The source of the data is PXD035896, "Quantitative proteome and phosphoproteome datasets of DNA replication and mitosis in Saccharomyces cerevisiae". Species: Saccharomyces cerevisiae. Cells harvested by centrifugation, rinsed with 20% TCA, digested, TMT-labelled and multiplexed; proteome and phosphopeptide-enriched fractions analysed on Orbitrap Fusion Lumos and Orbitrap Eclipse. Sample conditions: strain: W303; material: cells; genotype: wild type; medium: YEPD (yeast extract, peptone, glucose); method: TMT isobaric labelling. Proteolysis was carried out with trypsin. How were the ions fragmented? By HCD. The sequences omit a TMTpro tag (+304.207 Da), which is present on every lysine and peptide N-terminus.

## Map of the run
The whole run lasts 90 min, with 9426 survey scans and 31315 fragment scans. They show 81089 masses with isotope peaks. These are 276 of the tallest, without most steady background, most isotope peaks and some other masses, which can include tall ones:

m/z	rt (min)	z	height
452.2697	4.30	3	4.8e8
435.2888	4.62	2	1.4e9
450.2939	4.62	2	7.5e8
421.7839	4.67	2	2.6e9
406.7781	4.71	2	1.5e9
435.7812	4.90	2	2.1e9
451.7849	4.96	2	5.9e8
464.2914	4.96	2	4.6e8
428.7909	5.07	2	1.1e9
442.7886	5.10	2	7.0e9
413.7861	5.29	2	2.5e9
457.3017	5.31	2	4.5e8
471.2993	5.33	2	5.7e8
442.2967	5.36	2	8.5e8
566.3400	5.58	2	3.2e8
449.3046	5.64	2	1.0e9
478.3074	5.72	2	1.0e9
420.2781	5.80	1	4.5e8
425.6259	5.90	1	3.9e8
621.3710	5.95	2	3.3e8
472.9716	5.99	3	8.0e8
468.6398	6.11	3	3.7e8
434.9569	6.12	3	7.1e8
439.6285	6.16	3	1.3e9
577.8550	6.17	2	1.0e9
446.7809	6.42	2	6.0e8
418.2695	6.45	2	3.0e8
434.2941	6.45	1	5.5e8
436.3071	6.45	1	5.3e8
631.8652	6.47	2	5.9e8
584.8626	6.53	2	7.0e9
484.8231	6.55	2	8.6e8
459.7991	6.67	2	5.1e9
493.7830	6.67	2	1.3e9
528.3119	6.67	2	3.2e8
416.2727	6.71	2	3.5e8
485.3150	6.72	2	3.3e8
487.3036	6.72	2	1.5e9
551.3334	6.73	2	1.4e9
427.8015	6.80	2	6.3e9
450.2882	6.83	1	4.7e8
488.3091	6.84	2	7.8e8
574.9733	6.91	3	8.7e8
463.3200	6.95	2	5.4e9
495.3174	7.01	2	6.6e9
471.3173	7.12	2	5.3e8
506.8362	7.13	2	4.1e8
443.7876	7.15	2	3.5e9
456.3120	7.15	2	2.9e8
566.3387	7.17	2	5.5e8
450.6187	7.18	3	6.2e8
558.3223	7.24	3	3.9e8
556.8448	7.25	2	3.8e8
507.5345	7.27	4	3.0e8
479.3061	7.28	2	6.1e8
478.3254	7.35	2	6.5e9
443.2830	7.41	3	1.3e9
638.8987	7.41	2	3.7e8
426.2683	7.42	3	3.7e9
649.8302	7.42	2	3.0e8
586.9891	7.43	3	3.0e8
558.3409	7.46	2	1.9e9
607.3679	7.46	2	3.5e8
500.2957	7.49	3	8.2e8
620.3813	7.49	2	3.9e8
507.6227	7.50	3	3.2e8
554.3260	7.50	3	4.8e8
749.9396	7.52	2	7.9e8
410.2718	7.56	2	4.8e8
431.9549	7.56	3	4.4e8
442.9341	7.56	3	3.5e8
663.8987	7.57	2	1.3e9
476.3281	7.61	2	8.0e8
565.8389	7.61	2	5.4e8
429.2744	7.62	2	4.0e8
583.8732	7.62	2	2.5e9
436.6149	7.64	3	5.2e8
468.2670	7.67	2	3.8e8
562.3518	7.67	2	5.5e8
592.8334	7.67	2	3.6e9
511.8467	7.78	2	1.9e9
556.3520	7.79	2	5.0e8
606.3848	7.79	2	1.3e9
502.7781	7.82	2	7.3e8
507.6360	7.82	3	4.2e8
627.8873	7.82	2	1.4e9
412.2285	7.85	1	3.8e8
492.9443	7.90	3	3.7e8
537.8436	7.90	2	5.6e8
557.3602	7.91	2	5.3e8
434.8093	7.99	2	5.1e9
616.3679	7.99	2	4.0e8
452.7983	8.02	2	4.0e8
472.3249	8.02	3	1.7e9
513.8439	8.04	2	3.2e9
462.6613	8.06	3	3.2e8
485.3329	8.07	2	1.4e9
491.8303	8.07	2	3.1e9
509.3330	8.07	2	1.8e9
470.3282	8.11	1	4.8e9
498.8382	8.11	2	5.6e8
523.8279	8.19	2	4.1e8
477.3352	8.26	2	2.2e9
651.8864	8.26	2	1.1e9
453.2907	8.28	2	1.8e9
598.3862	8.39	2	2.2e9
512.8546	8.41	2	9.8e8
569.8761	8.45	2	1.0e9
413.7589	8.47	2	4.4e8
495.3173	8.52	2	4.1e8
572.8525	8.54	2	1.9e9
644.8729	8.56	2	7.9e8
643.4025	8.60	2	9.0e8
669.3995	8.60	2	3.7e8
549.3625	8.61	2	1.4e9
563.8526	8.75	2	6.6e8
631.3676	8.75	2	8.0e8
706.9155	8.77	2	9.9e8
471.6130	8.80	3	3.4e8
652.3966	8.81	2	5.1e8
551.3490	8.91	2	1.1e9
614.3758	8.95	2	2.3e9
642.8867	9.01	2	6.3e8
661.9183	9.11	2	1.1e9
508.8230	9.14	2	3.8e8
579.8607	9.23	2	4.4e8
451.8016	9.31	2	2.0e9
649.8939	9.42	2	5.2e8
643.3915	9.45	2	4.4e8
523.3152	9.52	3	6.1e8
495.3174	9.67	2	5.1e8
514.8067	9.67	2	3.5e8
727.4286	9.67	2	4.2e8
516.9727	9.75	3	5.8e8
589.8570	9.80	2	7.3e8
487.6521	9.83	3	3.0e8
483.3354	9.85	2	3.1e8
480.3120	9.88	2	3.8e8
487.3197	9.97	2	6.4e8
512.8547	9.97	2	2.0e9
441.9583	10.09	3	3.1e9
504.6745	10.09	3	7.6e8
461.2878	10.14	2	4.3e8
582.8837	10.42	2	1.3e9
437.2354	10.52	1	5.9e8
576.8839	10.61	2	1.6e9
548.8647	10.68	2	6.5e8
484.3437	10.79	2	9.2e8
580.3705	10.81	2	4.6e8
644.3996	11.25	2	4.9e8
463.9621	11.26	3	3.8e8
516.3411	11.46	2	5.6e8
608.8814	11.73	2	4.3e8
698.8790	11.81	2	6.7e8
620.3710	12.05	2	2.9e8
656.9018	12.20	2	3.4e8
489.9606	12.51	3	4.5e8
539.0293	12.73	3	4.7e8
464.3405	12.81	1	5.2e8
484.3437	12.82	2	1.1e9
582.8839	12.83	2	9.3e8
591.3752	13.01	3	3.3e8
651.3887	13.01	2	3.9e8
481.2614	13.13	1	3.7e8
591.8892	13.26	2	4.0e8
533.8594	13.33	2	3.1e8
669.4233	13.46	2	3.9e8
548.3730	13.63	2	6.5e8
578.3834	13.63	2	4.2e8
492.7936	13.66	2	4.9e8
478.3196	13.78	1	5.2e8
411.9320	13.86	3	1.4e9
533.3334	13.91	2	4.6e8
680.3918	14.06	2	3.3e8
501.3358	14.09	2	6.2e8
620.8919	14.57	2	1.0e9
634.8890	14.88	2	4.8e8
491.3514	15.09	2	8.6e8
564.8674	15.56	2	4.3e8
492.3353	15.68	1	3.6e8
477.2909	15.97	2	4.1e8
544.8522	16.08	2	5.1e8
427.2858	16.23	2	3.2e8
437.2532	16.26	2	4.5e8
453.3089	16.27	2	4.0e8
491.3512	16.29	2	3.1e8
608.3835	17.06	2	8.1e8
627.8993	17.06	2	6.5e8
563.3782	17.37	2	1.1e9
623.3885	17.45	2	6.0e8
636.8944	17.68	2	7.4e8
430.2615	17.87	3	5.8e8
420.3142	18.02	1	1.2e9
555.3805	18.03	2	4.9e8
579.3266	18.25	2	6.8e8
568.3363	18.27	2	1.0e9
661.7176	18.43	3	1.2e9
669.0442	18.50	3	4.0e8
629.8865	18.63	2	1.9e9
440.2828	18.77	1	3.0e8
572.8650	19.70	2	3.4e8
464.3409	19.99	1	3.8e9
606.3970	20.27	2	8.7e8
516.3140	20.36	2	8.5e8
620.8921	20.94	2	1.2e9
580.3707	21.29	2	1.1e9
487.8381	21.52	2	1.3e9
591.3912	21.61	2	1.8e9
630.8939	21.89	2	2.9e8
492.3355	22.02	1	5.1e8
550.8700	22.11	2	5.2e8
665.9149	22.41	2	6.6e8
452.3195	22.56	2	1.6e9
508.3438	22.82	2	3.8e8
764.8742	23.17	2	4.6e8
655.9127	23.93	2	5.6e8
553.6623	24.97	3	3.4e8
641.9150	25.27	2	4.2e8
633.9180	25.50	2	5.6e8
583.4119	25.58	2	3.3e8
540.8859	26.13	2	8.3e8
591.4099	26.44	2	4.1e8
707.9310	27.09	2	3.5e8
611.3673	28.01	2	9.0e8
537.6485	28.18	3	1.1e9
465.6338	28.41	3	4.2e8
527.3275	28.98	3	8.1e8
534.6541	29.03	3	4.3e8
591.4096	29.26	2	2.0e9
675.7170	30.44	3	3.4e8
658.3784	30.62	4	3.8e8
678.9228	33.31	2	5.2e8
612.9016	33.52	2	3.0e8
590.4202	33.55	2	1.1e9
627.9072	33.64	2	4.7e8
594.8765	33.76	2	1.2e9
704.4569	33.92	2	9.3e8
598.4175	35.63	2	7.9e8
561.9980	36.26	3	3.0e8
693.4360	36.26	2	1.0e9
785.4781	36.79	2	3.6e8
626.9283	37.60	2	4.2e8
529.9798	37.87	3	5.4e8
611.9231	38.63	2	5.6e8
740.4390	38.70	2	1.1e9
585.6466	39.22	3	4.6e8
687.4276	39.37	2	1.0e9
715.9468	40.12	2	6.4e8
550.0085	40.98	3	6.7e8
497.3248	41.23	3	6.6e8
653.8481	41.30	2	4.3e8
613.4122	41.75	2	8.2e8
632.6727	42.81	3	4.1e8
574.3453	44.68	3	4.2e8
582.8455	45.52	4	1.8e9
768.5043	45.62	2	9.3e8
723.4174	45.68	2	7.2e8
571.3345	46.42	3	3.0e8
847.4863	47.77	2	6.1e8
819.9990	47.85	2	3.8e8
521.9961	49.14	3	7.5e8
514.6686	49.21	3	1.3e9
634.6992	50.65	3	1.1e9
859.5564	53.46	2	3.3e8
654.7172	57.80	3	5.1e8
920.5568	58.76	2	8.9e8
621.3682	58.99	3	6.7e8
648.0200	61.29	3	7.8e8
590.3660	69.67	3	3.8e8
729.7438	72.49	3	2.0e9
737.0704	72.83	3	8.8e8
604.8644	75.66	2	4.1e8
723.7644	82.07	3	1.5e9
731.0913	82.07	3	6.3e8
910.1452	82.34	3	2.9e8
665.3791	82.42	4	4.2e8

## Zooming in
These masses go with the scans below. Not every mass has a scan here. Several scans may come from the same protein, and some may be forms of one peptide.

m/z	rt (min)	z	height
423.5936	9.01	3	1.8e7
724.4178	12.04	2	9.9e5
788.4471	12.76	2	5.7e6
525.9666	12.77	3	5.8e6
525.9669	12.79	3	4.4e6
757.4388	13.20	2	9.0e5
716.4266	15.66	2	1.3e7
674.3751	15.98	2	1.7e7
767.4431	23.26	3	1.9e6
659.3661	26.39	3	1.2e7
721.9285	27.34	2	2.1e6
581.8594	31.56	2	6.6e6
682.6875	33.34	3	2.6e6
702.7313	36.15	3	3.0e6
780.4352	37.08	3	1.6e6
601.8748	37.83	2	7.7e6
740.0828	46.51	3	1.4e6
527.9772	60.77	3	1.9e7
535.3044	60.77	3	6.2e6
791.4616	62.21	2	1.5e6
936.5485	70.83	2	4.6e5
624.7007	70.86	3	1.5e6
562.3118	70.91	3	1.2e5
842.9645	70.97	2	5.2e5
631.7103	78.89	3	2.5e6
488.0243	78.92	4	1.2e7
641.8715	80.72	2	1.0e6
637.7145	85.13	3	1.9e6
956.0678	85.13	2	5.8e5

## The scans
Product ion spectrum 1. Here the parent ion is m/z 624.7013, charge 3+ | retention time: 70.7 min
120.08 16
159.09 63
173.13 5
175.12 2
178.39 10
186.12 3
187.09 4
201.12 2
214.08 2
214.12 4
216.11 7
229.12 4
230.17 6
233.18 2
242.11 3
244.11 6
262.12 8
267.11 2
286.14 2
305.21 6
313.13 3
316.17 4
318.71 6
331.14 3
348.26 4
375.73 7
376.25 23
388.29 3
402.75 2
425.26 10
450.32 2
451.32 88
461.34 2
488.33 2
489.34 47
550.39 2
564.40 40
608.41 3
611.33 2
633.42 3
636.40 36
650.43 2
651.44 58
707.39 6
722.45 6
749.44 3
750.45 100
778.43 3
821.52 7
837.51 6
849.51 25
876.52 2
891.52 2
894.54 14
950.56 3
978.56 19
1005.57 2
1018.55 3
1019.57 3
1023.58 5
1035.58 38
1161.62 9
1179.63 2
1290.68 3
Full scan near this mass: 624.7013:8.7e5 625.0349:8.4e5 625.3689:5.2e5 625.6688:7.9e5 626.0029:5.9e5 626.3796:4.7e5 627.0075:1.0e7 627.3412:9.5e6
Peptide matches:
#1 ALFNVEGWSIK (firm)
From: 25S rRNA (adenine(645)-N(1))-methyltransferase (RRP8, P38961)
Peak identities: 451.32 (y1); 564.40 (y2); 651.44 (y3); 837.51 (y4); 894.54 (y5); 1023.58 (y6); 376.25 (b1); 489.34 (b2); 636.40 (b3); 750.45 (b4); 849.51 (b5); 978.56 (b6); 1035.58 (b7); 633.42 (y3-H2O); 876.52 (y5-H2O); 1005.57 (y6-H2O); 1018.55 (b7-NH3); 1290.68 (b9-H2O); 348.26 (a1); 461.34 (a2); 608.41 (a3); 722.45 (a4); 821.52 (a5); 950.56 (a6); 173.13 (int. SI-CO); 186.12 (int. NV-CO); 201.12 (int. SI); 214.12 (int. NV); 216.11 (int. GW-CO); 229.12 (int. VE); 244.11 (int. GW); 262.12 (int. FN); 286.14 (int. VEG); 313.13 (int. GWS-H2O); 331.14 (int. GWS); 120.08 (F immonium); 159.09 (W immonium); 305.21 (cleaved tag)

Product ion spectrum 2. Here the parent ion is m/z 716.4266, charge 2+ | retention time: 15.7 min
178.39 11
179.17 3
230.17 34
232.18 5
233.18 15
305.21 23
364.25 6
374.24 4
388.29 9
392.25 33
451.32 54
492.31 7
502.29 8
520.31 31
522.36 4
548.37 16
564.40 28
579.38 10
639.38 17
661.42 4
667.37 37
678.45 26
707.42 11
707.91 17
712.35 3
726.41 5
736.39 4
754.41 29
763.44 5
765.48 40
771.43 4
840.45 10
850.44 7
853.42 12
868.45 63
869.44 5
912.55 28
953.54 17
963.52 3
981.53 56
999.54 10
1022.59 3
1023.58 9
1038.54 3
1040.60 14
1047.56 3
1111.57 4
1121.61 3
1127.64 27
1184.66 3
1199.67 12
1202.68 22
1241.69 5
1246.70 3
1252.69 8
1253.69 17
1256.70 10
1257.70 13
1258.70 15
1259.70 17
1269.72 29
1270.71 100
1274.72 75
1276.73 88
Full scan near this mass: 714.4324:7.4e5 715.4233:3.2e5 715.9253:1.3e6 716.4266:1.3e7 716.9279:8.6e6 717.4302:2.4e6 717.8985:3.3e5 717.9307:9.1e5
Peptide matches:
#1 SQFSNLK (firm)
From: DNA-directed RNA polymerase I subunit RPA12 (RPA12, P32529)
Peak identities: 451.32 (y1); 564.40 (y2); 678.45 (y3); 765.48 (y4); 912.55 (y5); 1040.60 (y6); 392.25 (b1); 520.31 (b2); 667.37 (b3); 754.41 (b4); 868.45 (b5); 981.53 (b6); 661.42 (y3-NH3); 374.24 (y4-H2O++); 1022.59 (y6-H2O); 1023.58 (y6-NH3); 502.29 (b2-H2O); 736.39 (b4-H2O); 850.44 (b5-H2O); 963.52 (b6-H2O); 364.25 (a1); 492.31 (a2); 639.38 (a3); 726.41 (a4); 840.45 (a5); 953.54 (a6); 707.42 (precursor-H2O++); 707.91 (precursor-NH3++); 305.21 (cleaved tag)

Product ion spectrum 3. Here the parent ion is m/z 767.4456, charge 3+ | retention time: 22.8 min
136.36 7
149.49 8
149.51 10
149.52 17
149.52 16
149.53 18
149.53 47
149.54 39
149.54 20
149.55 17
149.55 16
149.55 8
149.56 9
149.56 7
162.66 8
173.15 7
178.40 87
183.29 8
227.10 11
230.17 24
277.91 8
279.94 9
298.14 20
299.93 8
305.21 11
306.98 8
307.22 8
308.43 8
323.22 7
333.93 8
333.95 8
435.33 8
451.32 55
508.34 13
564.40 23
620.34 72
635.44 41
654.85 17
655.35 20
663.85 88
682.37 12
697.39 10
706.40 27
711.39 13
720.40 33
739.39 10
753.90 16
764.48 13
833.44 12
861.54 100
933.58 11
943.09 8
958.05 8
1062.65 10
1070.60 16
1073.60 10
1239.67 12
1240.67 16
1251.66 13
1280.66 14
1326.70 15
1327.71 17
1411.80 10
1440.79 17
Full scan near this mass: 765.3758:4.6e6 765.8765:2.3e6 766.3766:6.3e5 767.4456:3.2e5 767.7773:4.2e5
Peptide matches:
#1 KEEEDSIPEAIK (firm)
From: F-actin capping regulator BSP1 (BSP1, Q06604)
Peak identities: 451.32 (y1); 564.40 (y2); 635.44 (y3); 764.48 (y4); 861.54 (y5); 1239.67 (b5); 620.34 (b5++); 1326.70 (b6); 663.85 (b6++); 720.40 (b7++); 833.44 (b9++); 654.85 (b6-H2O++); 711.39 (b7-H2O++); 227.10 (int. PE); 298.14 (int. PEA); 305.21 (cleaved tag); 655.35 (b6-H2O++ M+1); 1240.67 (b5 M+1); 1327.71 (b6 M+1)

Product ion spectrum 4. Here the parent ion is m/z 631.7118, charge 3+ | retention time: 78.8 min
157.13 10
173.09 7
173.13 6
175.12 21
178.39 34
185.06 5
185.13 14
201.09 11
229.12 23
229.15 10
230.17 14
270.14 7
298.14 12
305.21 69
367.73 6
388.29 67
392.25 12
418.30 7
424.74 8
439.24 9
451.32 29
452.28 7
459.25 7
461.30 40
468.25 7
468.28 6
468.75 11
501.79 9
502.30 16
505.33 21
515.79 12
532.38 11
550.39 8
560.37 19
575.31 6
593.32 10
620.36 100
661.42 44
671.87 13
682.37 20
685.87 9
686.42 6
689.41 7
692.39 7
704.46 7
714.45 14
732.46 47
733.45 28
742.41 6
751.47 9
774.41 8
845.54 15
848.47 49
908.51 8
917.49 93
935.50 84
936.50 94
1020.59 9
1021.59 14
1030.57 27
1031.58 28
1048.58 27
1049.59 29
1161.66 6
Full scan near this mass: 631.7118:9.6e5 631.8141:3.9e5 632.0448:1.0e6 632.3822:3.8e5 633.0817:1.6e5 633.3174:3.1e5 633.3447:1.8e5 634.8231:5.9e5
Peptide matches:
#1 SLDLDSIIAE[Dehydrated]VK (good)
From: Keratin, type II cytoskeletal 1 (KRT1, P04264, Homo sapiens) (or a close relative), a common contaminant
Peak identities: 451.32 (y1); 550.39 (y2); 661.42 (y3); 732.46 (y4); 845.54 (y5); 392.25 (b1); 505.33 (b2); 620.36 (b3); 733.45 (b4); 848.47 (b5); 935.50 (b6); 1048.58 (b7); 1161.66 (b8); 532.38 (y2-H2O); 714.45 (y4-H2O); 917.49 (b6-H2O); 1030.57 (b7-H2O); 1020.59 (a7); 157.13 (int. IA-CO); 185.13 (int. IA); 229.12 (int. LD); 305.21 (cleaved tag); 936.50 (b6 M+1); 1031.58 (b7-H2O M+1); 1049.59 (b7 M+1)

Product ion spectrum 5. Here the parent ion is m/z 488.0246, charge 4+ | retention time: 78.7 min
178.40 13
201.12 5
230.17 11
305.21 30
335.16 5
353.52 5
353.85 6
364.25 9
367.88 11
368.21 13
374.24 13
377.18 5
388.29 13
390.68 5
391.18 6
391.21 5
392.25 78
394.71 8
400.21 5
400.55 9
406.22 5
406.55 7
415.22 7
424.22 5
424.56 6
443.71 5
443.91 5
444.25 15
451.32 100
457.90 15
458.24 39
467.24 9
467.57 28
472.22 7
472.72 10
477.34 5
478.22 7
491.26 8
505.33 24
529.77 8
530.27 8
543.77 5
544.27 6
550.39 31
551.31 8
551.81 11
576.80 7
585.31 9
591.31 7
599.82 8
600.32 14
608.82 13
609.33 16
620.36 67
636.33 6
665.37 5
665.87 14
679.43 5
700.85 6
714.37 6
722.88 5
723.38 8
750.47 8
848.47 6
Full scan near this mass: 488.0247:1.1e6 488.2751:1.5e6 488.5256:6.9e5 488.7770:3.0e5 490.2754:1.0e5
Peptide matches: no confident match

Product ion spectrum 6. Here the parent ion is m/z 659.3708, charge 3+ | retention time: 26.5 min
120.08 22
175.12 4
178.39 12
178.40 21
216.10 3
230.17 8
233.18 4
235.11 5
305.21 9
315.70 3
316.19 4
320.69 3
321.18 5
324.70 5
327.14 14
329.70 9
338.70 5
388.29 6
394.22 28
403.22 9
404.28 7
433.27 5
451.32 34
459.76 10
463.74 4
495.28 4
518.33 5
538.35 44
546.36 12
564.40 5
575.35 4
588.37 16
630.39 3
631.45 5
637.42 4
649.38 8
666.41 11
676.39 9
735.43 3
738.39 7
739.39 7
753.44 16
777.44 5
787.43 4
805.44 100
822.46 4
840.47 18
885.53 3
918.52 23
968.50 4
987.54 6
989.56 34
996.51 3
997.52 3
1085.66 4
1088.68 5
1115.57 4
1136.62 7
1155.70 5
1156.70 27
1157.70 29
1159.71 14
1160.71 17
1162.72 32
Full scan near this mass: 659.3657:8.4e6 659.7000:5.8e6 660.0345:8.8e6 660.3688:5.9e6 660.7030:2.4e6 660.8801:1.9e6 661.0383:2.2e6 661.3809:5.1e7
Peptide matches:
#1 VNGTELAFSSQSK (firm)
From: Clustered mitochondria protein 1 (CLU1, Q03690)
Peak identities: 451.32 (y1); 538.35 (y2); 666.41 (y3); 753.44 (y4); 840.47 (y5); 987.54 (y6); 404.28 (b1); 518.33 (b2); 575.35 (b3); 676.39 (b4); 805.44 (b5); 918.52 (b6); 989.56 (b7); 1136.62 (b8); 649.38 (y3-NH3); 324.70 (y3-H2O++); 735.43 (y4-H2O); 822.46 (y5-H2O); 787.43 (b5-H2O); 777.44 (a5); 216.10 (int. SQ); 235.11 (int. FS); 120.08 (F immonium); 305.21 (cleaved tag)

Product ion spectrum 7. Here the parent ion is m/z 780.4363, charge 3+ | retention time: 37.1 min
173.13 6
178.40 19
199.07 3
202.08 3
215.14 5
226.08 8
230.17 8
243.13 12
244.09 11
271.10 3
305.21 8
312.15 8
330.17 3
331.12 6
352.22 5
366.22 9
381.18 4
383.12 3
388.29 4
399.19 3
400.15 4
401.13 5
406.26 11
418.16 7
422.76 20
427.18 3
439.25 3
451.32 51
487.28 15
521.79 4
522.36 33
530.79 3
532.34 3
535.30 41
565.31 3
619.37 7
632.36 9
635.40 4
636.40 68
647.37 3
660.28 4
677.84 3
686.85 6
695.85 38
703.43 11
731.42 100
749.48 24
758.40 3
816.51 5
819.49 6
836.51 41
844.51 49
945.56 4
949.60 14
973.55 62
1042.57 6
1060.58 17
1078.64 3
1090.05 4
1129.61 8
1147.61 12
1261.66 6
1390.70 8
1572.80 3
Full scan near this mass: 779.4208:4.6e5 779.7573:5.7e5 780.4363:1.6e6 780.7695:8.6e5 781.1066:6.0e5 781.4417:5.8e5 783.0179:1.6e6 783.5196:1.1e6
Peptide matches:
#1 TEPVLESSNELSINAK (firm)
From: F-actin capping regulator BSP1 (BSP1, Q06604)
Peak identities: 451.32 (y1); 522.36 (y2); 636.40 (y3); 749.48 (y4); 836.51 (y5); 949.60 (y6); 1078.64 (y7); 406.26 (b1); 535.30 (b2); 632.36 (b3); 731.42 (b4); 844.51 (b5); 973.55 (b6); 1060.58 (b7); 1147.61 (b8); 1261.66 (b9); 1390.70 (b10); 619.37 (y3-NH3); 819.49 (y5-NH3); 1042.57 (b7-H2O); 1129.61 (b8-H2O); 1572.80 (b12-H2O); 703.43 (a4); 816.51 (a5); 945.56 (a6); 202.08 (int. SN); 215.14 (int. LE-CO); 226.08 (int. NE-H2O); 243.13 (int. LE); 244.09 (int. NE); 312.15 (int. LES-H2O); 330.17 (int. LES); 331.12 (int. SNE); 418.16 (int. ESSN); 439.25 (int. EPVL); 305.21 (cleaved tag)

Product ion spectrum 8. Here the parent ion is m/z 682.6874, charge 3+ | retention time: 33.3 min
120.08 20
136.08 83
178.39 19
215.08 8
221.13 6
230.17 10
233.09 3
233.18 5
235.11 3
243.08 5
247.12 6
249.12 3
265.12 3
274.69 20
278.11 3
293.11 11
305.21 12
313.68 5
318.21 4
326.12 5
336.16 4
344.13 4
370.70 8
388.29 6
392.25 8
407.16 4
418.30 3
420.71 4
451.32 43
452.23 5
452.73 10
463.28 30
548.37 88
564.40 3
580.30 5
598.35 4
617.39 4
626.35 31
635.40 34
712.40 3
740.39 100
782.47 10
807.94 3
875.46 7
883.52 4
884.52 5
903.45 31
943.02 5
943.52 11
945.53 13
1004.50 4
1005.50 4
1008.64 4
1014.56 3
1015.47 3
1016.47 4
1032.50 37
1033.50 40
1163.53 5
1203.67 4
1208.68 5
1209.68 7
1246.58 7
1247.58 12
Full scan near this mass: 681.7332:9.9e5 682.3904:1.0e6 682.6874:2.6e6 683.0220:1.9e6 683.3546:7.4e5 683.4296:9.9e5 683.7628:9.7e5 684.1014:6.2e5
Peptide matches:
#1 SAYNYEMTFSPK (firm)
From: F-actin capping regulator BSP1 (BSP1, Q06604)
Peak identities: 451.32 (y1); 548.37 (y2); 274.69 (y2++); 635.40 (y3); 318.21 (y3++); 782.47 (y4); 883.52 (y5); 1014.56 (y6); 392.25 (b1); 463.28 (b2); 626.35 (b3); 740.39 (b4); 903.45 (b5); 1032.50 (b6); 1163.53 (b7); 617.39 (y3-H2O); 1015.47 (b6-NH3); 1246.58 (b8-H2O); 598.35 (a3); 712.40 (a4); 875.46 (a5); 1004.50 (a6); 215.08 (int. MT-H2O); 221.13 (int. TF-CO); 233.09 (int. MT); 235.11 (int. AY); 249.12 (int. TF); 265.12 (int. YE-CO); 278.11 (int. YN); 293.11 (int. YE); 336.16 (int. TFS); 407.16 (int. NYE); 120.08 (F immonium); 136.08 (Y immonium); 305.21 (cleaved tag); 1005.50 (a6 M+1); 1033.50 (b6 M+1)

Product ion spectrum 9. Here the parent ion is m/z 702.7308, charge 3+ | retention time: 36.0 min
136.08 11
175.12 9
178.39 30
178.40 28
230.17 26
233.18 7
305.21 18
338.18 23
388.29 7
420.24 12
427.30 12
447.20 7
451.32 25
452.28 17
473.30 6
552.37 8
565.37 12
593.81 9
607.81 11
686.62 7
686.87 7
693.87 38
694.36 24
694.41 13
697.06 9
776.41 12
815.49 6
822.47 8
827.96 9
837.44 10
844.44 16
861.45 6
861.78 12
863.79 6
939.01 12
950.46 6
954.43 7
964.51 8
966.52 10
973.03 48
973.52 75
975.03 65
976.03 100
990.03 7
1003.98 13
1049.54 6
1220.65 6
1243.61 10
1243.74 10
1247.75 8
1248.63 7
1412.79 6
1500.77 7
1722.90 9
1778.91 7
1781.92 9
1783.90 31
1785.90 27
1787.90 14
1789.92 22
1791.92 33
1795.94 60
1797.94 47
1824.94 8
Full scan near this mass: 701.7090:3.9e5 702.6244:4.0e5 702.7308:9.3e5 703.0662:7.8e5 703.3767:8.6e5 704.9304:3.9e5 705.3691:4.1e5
Peptide matches: no confident match

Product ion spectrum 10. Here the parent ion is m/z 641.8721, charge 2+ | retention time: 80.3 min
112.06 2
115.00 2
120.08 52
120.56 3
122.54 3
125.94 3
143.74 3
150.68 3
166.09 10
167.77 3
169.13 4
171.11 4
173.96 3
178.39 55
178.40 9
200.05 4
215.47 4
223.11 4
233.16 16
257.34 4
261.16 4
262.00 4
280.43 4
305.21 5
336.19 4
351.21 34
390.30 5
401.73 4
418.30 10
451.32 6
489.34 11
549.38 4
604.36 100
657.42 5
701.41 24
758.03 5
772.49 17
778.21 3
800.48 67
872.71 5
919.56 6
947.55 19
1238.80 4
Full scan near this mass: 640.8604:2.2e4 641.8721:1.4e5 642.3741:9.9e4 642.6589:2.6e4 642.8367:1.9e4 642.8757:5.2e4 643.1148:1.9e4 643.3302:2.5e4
Peptide matches:
#1 IADPVFIGF (firm)
From: UDP-N-acetylglucosamine pyrophosphorylase (QRI1, P43123)
Peak identities: 166.09 (y1); 223.11 (y2); 336.19 (y3); 418.30 (b1); 489.34 (b2); 604.36 (b3); 701.41 (b4); 800.48 (b5); 947.55 (b6); 390.30 (a1); 772.49 (a5); 919.56 (a6); 171.11 (int. IG); 233.16 (int. FI-CO); 261.16 (int. FI); 120.08 (F immonium); 305.21 (cleaved tag)

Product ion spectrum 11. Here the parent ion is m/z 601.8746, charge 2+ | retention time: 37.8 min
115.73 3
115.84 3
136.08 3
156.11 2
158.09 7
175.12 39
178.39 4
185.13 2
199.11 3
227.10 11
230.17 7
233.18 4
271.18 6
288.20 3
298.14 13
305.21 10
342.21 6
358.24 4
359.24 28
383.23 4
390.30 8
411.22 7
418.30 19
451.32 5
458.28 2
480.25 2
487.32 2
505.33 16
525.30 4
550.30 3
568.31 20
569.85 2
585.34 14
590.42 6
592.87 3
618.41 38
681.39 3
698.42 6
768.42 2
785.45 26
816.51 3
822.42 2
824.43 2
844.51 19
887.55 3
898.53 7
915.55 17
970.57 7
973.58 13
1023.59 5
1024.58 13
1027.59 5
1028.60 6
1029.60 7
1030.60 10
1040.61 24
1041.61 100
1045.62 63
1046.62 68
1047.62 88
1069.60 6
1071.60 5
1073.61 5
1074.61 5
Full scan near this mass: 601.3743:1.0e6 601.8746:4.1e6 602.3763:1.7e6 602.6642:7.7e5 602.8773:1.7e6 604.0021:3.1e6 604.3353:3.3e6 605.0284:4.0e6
Peptide matches:
#1 ISLPEALR (firm)
From: F-actin capping regulator BSP1 (BSP1, Q06604)
Peak identities: 175.12 (y1); 288.20 (y2); 359.24 (y3); 585.34 (y5); 698.42 (y6); 785.45 (y7); 418.30 (b1); 505.33 (b2); 618.41 (b3); 844.51 (b5); 915.55 (b6); 158.09 (y1-NH3); 271.18 (y2-NH3); 342.21 (y3-NH3); 568.31 (y5-NH3); 681.39 (y6-NH3); 768.42 (y7-NH3); 487.32 (b2-H2O); 390.30 (a1); 590.42 (a3); 816.51 (a5); 887.55 (a6); 592.87 (precursor-H2O++); 298.14 (int. PEA); 411.22 (int. LPEA); 305.21 (cleaved tag)

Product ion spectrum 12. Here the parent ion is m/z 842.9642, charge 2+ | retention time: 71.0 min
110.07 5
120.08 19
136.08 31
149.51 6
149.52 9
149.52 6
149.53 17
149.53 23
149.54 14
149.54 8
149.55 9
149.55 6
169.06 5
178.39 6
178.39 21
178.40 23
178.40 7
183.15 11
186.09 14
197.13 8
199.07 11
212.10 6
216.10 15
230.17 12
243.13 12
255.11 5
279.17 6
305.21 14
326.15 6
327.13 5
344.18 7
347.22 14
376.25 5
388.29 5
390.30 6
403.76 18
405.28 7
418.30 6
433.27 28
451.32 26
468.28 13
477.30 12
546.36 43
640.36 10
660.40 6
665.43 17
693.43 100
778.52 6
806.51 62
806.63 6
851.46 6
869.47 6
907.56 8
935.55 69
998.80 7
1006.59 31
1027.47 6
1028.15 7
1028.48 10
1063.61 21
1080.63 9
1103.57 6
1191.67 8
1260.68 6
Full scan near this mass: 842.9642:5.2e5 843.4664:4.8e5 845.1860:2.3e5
Peptide matches:
#1 QLFIEAGQSQLF (firm)
From: UDP-N-acetylglucosamine pyrophosphorylase (QRI1, P43123)
Peak identities: 279.17 (y2); 433.27 (b1); 546.36 (b2); 693.43 (b3); 806.51 (b4); 935.55 (b5); 1006.59 (b6); 1063.61 (b7); 1191.67 (b8); 1260.68 (b9-H2O); 405.28 (a1); 665.43 (a3); 778.52 (a4); 907.56 (a5); 186.09 (int. GQ); 216.10 (int. QS); 243.13 (int. IE); 120.08 (F immonium); 305.21 (cleaved tag)

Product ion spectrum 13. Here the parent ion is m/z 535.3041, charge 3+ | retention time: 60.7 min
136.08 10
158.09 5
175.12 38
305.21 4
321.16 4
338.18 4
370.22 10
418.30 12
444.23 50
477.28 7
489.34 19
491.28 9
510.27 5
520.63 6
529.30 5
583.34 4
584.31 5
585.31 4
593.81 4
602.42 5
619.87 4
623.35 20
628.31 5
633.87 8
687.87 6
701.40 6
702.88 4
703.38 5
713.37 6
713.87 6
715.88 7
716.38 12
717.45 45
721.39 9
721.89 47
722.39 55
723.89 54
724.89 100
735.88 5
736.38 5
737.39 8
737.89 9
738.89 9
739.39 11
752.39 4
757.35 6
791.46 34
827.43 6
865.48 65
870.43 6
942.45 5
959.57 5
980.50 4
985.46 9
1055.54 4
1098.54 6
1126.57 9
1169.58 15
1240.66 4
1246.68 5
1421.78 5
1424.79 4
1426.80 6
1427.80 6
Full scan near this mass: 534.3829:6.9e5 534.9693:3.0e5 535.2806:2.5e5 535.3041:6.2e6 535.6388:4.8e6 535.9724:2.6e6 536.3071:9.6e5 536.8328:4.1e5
Peptide matches:
#1 LALDLEIATYR plus a sodium ion in place of a proton (+21.982 Da), site not determined (fair)
#2 LALDIEIATYR plus a sodium ion in place of a proton (+21.982 Da), site not determined (speculative)
The sequence fits with Ile and with Leu.
From: Keratin, type II cytoskeletal 1 (KRT1, P04264, Homo sapiens) (or a close relative), a common contaminant
Peak identities for the first candidate: 175.12 (y1); 338.18 (y2); 510.27 (y4); 623.35 (y5); 444.23 (y7++); 593.81 (y10++); 418.30 (b1); 489.34 (b2); 602.42 (b3); 717.45 (b4); 158.09 (y1-NH3); 321.16 (y2-NH3); 757.35 (y6-NH3); 870.43 (y7-NH3); 985.46 (y8-NH3); 1098.54 (y9-NH3); 1169.58 (y10-NH3); 529.30 (precursor-H2O+++); 136.08 (Y immonium); 305.21 (cleaved tag)

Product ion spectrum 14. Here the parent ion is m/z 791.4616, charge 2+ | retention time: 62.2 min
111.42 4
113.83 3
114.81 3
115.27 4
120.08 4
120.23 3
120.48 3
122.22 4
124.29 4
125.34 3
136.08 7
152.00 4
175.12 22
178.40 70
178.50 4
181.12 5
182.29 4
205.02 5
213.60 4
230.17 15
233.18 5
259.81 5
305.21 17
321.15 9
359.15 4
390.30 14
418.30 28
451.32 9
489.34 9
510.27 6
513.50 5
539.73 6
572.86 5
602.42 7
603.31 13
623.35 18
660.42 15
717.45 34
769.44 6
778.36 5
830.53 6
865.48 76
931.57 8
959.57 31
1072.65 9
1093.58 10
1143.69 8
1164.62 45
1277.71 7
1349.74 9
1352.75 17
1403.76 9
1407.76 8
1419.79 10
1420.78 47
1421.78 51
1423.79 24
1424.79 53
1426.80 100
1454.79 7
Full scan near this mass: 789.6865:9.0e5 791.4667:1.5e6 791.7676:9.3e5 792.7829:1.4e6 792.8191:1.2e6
Peptide matches:
#1 LALDLEIATYR (tentative)
#2 LALDIEIATYR (tentative)
The sequence fits with Ile and with Leu.
From: Keratin, type II cytoskeletal 1 (KRT1, P04264, Homo sapiens) (or a close relative), a common contaminant
Peak identities for the first candidate: 175.12 (y1); 510.27 (y4); 623.35 (y5); 865.48 (y7); 1093.58 (y9); 1164.62 (y10); 418.30 (b1); 489.34 (b2); 602.42 (b3); 717.45 (b4); 830.53 (b5); 959.57 (b6); 1072.65 (b7); 1143.69 (b8); 321.15 (y2-NH3); 390.30 (a1); 931.57 (a6); 136.08 (Y immonium); 305.21 (cleaved tag)

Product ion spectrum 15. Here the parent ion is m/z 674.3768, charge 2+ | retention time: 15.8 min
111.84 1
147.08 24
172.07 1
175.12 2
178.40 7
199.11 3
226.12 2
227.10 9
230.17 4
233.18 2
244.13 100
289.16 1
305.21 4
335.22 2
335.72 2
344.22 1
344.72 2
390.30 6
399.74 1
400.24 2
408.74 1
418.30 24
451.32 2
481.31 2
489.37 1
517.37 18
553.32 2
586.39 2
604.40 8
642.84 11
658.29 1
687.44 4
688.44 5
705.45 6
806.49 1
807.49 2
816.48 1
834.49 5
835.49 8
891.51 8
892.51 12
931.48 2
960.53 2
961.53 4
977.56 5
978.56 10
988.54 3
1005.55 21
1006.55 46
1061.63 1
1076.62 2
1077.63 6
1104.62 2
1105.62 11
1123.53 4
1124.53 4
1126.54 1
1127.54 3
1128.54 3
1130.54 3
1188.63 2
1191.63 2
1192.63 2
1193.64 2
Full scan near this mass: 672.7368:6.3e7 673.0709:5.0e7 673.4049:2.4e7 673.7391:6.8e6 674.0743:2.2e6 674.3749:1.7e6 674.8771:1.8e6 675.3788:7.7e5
Peptide matches:
#1 IVSTEGNVPQ (firm)
From: Large ribosomal subunit protein eL21A (RPL21A, Q02753) (or a close relative)
Peak identities: 147.08 (y1); 244.13 (y2); 418.30 (b1); 517.37 (b2); 604.40 (b3); 705.45 (b4); 834.49 (b5); 891.51 (b6); 1005.55 (b7); 1104.62 (b8); 226.12 (y2-H2O); 227.10 (y2-NH3); 586.39 (b3-H2O); 687.44 (b4-H2O); 816.48 (b5-H2O); 390.30 (a1); 489.37 (a2); 806.49 (a5); 977.56 (a7); 1076.62 (a8); 172.07 (int. GN); 305.21 (cleaved tag)

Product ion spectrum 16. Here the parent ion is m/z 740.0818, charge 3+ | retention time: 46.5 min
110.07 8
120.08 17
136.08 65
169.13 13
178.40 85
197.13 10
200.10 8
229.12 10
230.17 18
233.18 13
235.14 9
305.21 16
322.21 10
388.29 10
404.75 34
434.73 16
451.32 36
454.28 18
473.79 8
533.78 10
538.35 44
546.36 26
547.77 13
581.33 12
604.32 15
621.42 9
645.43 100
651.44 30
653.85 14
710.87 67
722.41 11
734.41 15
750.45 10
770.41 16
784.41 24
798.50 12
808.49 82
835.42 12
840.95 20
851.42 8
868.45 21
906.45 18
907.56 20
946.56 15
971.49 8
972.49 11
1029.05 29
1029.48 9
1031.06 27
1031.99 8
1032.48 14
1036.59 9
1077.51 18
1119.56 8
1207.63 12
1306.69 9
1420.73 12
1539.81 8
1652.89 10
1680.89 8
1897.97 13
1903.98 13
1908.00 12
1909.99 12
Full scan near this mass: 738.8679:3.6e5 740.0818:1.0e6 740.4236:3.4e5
Peptide matches:
#1 YERDPELVNFLSK (firm)
From: F-actin capping regulator BSP1 (BSP1, Q06604)
Peak identities: 451.32 (y1); 538.35 (y2); 651.44 (y3); 798.50 (y4); 868.45 (b4); 434.73 (b4++); 547.77 (b6++); 1207.63 (b7); 604.32 (b7++); 1306.69 (b8); 653.85 (b8++); 1420.73 (b9); 710.87 (b9++); 784.41 (b10++); 1680.89 (b11); 840.95 (b11++); 851.42 (b4-NH3); 1077.51 (b6-NH3); 1652.89 (a11); 734.41 (precursor-NH3+++); 120.08 (F immonium); 136.08 (Y immonium); 305.21 (cleaved tag)

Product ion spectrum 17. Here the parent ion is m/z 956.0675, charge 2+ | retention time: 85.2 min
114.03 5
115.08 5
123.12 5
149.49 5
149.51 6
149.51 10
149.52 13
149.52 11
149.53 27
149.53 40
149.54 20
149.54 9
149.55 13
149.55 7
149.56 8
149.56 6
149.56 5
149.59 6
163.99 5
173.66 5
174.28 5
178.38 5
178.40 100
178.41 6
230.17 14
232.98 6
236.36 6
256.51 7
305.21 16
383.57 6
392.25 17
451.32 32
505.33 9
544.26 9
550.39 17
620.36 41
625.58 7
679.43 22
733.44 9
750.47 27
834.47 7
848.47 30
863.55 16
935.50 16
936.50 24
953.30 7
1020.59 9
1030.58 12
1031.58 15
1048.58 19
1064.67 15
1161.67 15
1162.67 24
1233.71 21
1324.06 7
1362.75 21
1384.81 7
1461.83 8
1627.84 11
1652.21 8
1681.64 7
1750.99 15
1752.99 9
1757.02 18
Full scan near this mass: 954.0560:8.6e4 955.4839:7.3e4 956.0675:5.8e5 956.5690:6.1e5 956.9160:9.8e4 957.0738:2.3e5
Against scan 4, this peptide measures about 18.01 Da heavier. Recurring here: scan 4's b3, b4, b5, b6, b7, b8, y1 and y2. Shifted by that mass: that scan's y3 to 679.43, y4 to 750.47, y5 to 863.55.
Peptide matches:
#1 SLDLDSIIAEVK (firm)
From: Keratin, type II cytoskeletal 1 (KRT1, P04264, Homo sapiens) (or a close relative), a common contaminant
Peak identities: 451.32 (y1); 550.39 (y2); 679.43 (y3); 750.47 (y4); 863.55 (y5); 392.25 (b1); 505.33 (b2); 620.36 (b3); 733.44 (b4); 848.47 (b5); 935.50 (b6); 1048.58 (b7); 1161.67 (b8); 1030.58 (b7-H2O); 1020.59 (a7); 305.21 (cleaved tag); 1031.58 (b7-H2O M+1)

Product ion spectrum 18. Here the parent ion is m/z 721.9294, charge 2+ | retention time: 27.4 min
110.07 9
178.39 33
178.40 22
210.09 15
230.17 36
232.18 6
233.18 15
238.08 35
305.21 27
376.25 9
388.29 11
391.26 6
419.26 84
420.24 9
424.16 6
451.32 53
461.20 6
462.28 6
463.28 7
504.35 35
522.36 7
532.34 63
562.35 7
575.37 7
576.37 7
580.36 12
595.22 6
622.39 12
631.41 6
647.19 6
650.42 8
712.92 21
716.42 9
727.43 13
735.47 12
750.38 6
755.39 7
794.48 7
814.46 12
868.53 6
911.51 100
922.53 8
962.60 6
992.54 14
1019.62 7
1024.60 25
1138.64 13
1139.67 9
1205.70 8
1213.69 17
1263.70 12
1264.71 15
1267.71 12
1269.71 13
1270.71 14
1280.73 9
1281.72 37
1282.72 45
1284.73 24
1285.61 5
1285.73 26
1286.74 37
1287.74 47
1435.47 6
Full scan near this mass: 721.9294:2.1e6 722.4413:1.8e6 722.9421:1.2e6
Peptide matches:
#1 NLPSFEK (good)
From: F-actin capping regulator BSP1 (BSP1, Q06604)
Peak identities: 451.32 (y1); 580.36 (y2); 727.43 (y3); 814.46 (y4); 911.51 (y5); 1024.60 (y6); 419.26 (b1); 532.34 (b2); 716.42 (b4); 992.54 (b6); 562.35 (y2-H2O); 391.26 (a1); 504.35 (a2); 712.92 (precursor-H2O++); 461.20 (int. PSFE); 305.21 (cleaved tag)

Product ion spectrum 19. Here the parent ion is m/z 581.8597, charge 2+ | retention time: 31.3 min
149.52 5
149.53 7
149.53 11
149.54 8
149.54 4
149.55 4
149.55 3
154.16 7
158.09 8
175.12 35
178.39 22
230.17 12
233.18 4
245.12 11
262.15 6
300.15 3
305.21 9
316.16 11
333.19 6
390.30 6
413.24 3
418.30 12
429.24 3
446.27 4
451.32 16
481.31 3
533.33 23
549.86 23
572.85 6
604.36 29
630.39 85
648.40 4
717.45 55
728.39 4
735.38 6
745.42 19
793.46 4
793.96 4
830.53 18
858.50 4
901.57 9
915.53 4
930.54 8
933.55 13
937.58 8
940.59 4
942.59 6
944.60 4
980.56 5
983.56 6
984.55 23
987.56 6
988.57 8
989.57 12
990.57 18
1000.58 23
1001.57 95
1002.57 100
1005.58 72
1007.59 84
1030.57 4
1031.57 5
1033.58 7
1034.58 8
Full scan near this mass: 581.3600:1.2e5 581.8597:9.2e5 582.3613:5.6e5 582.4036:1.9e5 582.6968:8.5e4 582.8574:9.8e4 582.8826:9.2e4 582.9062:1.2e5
Peptide matches:
#1 LDAIIASR (firm)
From: F-actin capping regulator BSP1 (BSP1, Q06604)
Peak identities: 175.12 (y1); 262.15 (y2); 333.19 (y3); 446.27 (y4); 630.39 (y6); 745.42 (y7); 418.30 (b1); 533.33 (b2); 604.36 (b3); 717.45 (b4); 830.53 (b5); 901.57 (b6); 158.09 (y1-NH3); 245.12 (y2-NH3); 316.16 (y3-NH3); 429.24 (y4-NH3); 728.39 (y7-NH3); 390.30 (a1); 572.85 (precursor-H2O++); 300.15 (int. DAI); 413.24 (int. DAII); 305.21 (cleaved tag)

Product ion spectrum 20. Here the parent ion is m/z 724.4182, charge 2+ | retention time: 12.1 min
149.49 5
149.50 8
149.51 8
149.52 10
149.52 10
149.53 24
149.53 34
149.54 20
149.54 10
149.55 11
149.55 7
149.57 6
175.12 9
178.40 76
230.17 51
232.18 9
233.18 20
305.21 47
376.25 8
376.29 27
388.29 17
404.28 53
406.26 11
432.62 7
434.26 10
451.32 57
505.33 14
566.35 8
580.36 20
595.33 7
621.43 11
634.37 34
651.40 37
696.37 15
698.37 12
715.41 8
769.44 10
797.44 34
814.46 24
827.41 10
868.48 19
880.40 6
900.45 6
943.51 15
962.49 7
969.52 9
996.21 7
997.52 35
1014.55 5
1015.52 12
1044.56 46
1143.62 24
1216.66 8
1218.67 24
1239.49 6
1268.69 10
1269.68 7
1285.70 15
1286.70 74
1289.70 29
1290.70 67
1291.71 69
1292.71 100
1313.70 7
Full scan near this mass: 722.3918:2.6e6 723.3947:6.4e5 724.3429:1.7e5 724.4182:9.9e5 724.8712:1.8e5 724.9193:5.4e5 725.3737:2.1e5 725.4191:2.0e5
Peptide matches:
#1 VTEYAEK (firm)
From: V-type proton ATPase catalytic subunit A (VMA1, P17255)
Peak identities: 451.32 (y1); 580.36 (y2); 651.40 (y3); 814.46 (y4); 943.51 (y5); 1044.56 (y6); 404.28 (b1); 505.33 (b2); 634.37 (b3); 797.44 (b4); 868.48 (b5); 997.52 (b6); 376.29 (a1); 769.44 (a4); 969.52 (a6); 715.41 (precursor-H2O++); 305.21 (cleaved tag)

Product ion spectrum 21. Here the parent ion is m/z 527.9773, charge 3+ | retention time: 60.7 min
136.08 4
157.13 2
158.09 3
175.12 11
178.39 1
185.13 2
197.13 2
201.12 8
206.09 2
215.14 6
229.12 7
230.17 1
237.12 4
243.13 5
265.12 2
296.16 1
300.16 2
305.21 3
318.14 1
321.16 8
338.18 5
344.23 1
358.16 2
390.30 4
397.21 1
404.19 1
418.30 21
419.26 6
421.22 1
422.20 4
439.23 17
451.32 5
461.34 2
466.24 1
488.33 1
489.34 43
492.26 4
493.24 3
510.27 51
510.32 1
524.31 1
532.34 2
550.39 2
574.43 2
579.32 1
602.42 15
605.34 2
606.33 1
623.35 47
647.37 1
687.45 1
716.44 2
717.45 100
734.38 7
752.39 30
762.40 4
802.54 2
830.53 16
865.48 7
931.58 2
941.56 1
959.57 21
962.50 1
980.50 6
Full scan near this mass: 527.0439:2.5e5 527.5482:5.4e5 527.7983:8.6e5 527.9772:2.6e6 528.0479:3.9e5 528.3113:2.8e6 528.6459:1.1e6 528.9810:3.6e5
Peptide matches:
#1 LALDLEIATYR (tentative)
#2 LALDIEIATYR (tentative)
The sequence fits with Ile and with Leu.
From: Keratin, type II cytoskeletal 1 (KRT1, P04264, Homo sapiens) (or a close relative), a common contaminant
Peak identities for the first candidate: 175.12 (y1); 338.18 (y2); 439.23 (y3); 510.27 (y4); 623.35 (y5); 752.39 (y6); 865.48 (y7); 980.50 (y8); 418.30 (b1); 489.34 (b2); 602.42 (b3); 717.45 (b4); 830.53 (b5); 959.57 (b6); 158.09 (y1-NH3); 321.16 (y2-NH3); 421.22 (y3-H2O); 422.20 (y3-NH3); 492.26 (y4-H2O); 493.24 (y4-NH3); 605.34 (y5-H2O); 606.33 (y5-NH3); 734.38 (y6-H2O); 962.50 (y8-H2O); 941.56 (b6-H2O); 390.30 (a1); 461.34 (a2); 574.43 (a3); 802.54 (a5); 931.58 (a6); 157.13 (int. AL-CO); 185.13 (int. AL); 201.12 (int. LD-CO); 215.14 (int. LE-CO); 229.12 (int. LD); 237.12 (int. TY-CO); 243.13 (int. LE); 265.12 (int. TY); 300.16 (int. ALD); 358.16 (int. DLE); 136.08 (Y immonium); 305.21 (cleaved tag)

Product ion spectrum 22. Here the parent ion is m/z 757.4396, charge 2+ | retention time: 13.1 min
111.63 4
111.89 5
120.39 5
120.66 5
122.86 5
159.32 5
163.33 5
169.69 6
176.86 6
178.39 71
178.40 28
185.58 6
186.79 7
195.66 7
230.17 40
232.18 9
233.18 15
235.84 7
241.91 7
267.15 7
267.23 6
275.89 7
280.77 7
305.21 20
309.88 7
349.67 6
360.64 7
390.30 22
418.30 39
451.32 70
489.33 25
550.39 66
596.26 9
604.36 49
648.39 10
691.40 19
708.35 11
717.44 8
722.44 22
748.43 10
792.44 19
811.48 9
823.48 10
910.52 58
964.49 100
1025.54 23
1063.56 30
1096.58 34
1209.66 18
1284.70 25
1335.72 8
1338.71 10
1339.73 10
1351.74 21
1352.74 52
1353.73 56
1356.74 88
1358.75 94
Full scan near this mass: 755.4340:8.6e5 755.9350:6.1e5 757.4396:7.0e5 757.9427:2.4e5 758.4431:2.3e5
Peptide matches:
#1 LADSTGDVK (firm)
From: V-type proton ATPase catalytic subunit A (VMA1, P17255)
Peak identities: 451.32 (y1); 550.39 (y2); 722.44 (y4); 823.48 (y5); 910.52 (y6); 1025.54 (y7); 1096.58 (y8); 418.30 (b1); 489.33 (b2); 604.36 (b3); 691.40 (b4); 792.44 (b5); 964.49 (b7); 1063.56 (b8); 648.39 (y3-NH3); 390.30 (a1); 748.43 (precursor-H2O++); 305.21 (cleaved tag)

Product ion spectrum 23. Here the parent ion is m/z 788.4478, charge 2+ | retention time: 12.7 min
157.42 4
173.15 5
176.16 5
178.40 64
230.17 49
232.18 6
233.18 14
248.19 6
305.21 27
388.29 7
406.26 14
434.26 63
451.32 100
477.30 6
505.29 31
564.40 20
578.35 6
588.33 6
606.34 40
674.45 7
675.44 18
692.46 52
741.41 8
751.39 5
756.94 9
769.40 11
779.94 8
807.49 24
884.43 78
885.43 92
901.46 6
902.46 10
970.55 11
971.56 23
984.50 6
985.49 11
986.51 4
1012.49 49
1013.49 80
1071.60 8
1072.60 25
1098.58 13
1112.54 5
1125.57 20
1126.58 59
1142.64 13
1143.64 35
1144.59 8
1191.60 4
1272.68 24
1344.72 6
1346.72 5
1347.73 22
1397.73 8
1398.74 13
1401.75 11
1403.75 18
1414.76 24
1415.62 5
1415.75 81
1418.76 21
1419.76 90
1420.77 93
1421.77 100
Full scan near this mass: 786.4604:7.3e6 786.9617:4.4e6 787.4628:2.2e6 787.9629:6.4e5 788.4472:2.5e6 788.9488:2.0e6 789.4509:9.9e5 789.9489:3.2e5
Peptide matches:
#1 EATYDQIK (firm)
From: Glyceraldehyde-3-phosphate dehydrogenase 1 (TDH1, P00360)
Peak identities: 451.32 (y1); 564.40 (y2); 692.46 (y3); 807.49 (y4); 970.55 (y5); 1071.60 (y6); 1142.64 (y7); 434.26 (b1); 505.29 (b2); 606.34 (b3); 769.40 (b4); 884.43 (b5); 1012.49 (b6); 1125.57 (b7); 674.45 (y3-H2O); 675.44 (y3-NH3); 588.33 (b3-H2O); 751.39 (b4-H2O); 406.26 (a1); 477.30 (a2); 578.35 (a3); 741.41 (a4); 984.50 (a6); 305.21 (cleaved tag)

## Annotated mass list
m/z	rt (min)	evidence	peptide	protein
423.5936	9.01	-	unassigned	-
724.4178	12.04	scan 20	VTEYAEK	VMA1
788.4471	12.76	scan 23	EATYDQIK	TDH1
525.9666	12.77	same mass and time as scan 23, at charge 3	EATYDQIK	TDH1
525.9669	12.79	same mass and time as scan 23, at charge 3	EATYDQIK	TDH1
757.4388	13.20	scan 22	LADSTGDVK	VMA1
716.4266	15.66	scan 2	SQFSNLK	RPA12
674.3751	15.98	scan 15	IVSTEGNVPQ	RPL21A (or a close relative)
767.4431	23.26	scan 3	KEEEDSIPEAIK	BSP1
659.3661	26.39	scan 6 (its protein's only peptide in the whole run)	VNGTELAFSSQSK	CLU1 (rests on one peptide)
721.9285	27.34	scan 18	NLPSFEK	BSP1
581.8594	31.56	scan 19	LDAIIASR	BSP1
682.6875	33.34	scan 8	SAYNYEMTFSPK	BSP1
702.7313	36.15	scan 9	unassigned	-
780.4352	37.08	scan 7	TEPVLESSNELSINAK	BSP1
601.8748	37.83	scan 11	ISLPEALR	BSP1
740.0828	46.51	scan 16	YERDPELVNFLSK	BSP1
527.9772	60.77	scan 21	LALDLEIATYR (I or L uncertain)	KRT1 of Homo sapiens (or a close relative), a contaminant
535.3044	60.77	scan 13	LALDLEIATYR with a sodium ion in place of a proton (+21.982 Da) (unlocalised) (I or L uncertain)	KRT1 of Homo sapiens (or a close relative), a contaminant
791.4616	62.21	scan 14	LALDLEIATYR (I or L uncertain)	KRT1 of Homo sapiens (or a close relative), a contaminant
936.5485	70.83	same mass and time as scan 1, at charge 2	ALFNVEGWSIK	RRP8
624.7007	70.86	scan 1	ALFNVEGWSIK	RRP8
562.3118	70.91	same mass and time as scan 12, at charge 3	QLFIEAGQSQLF	QRI1
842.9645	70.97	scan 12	QLFIEAGQSQLF	QRI1
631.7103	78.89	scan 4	SLDLDSIIAE[Dehydrated]VK	KRT1 of Homo sapiens (or a close relative), a contaminant
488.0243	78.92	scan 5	unassigned	-
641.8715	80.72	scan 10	IADPVFIGF	QRI1
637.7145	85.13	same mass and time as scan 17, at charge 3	SLDLDSIIAEVK	KRT1 of Homo sapiens (or a close relative), a contaminant
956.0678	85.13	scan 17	SLDLDSIIAEVK	KRT1 of Homo sapiens (or a close relative), a contaminant

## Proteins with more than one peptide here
- Scans 3, 7, 8, 11, 16, 18 and 19: 7 peptides of F-actin capping regulator BSP1 (BSP1, Q06604). These scans cover residues 4-16, 70-81, 139-145, 403-414, 479-486 and 496-519 of its 576 residues.
- Scans 4, 13, 14, 17 and 21: 2 peptides of Keratin, type II cytoskeletal 1 (KRT1, P04264, Homo sapiens), a common contaminant. These scans cover residues 344-355 and 473-483 of its 644 residues.
- Scans 10 and 12: 2 peptides of UDP-N-acetylglucosamine pyrophosphorylase (QRI1, P43123). These scans cover residues 6-17 and 258-266 of its 477 residues.
- Scans 20 and 22: 2 peptides of V-type proton ATPase catalytic subunit A (VMA1, P17255). These scans cover residues 522-528 and 1025-1033 of its 1071 residues.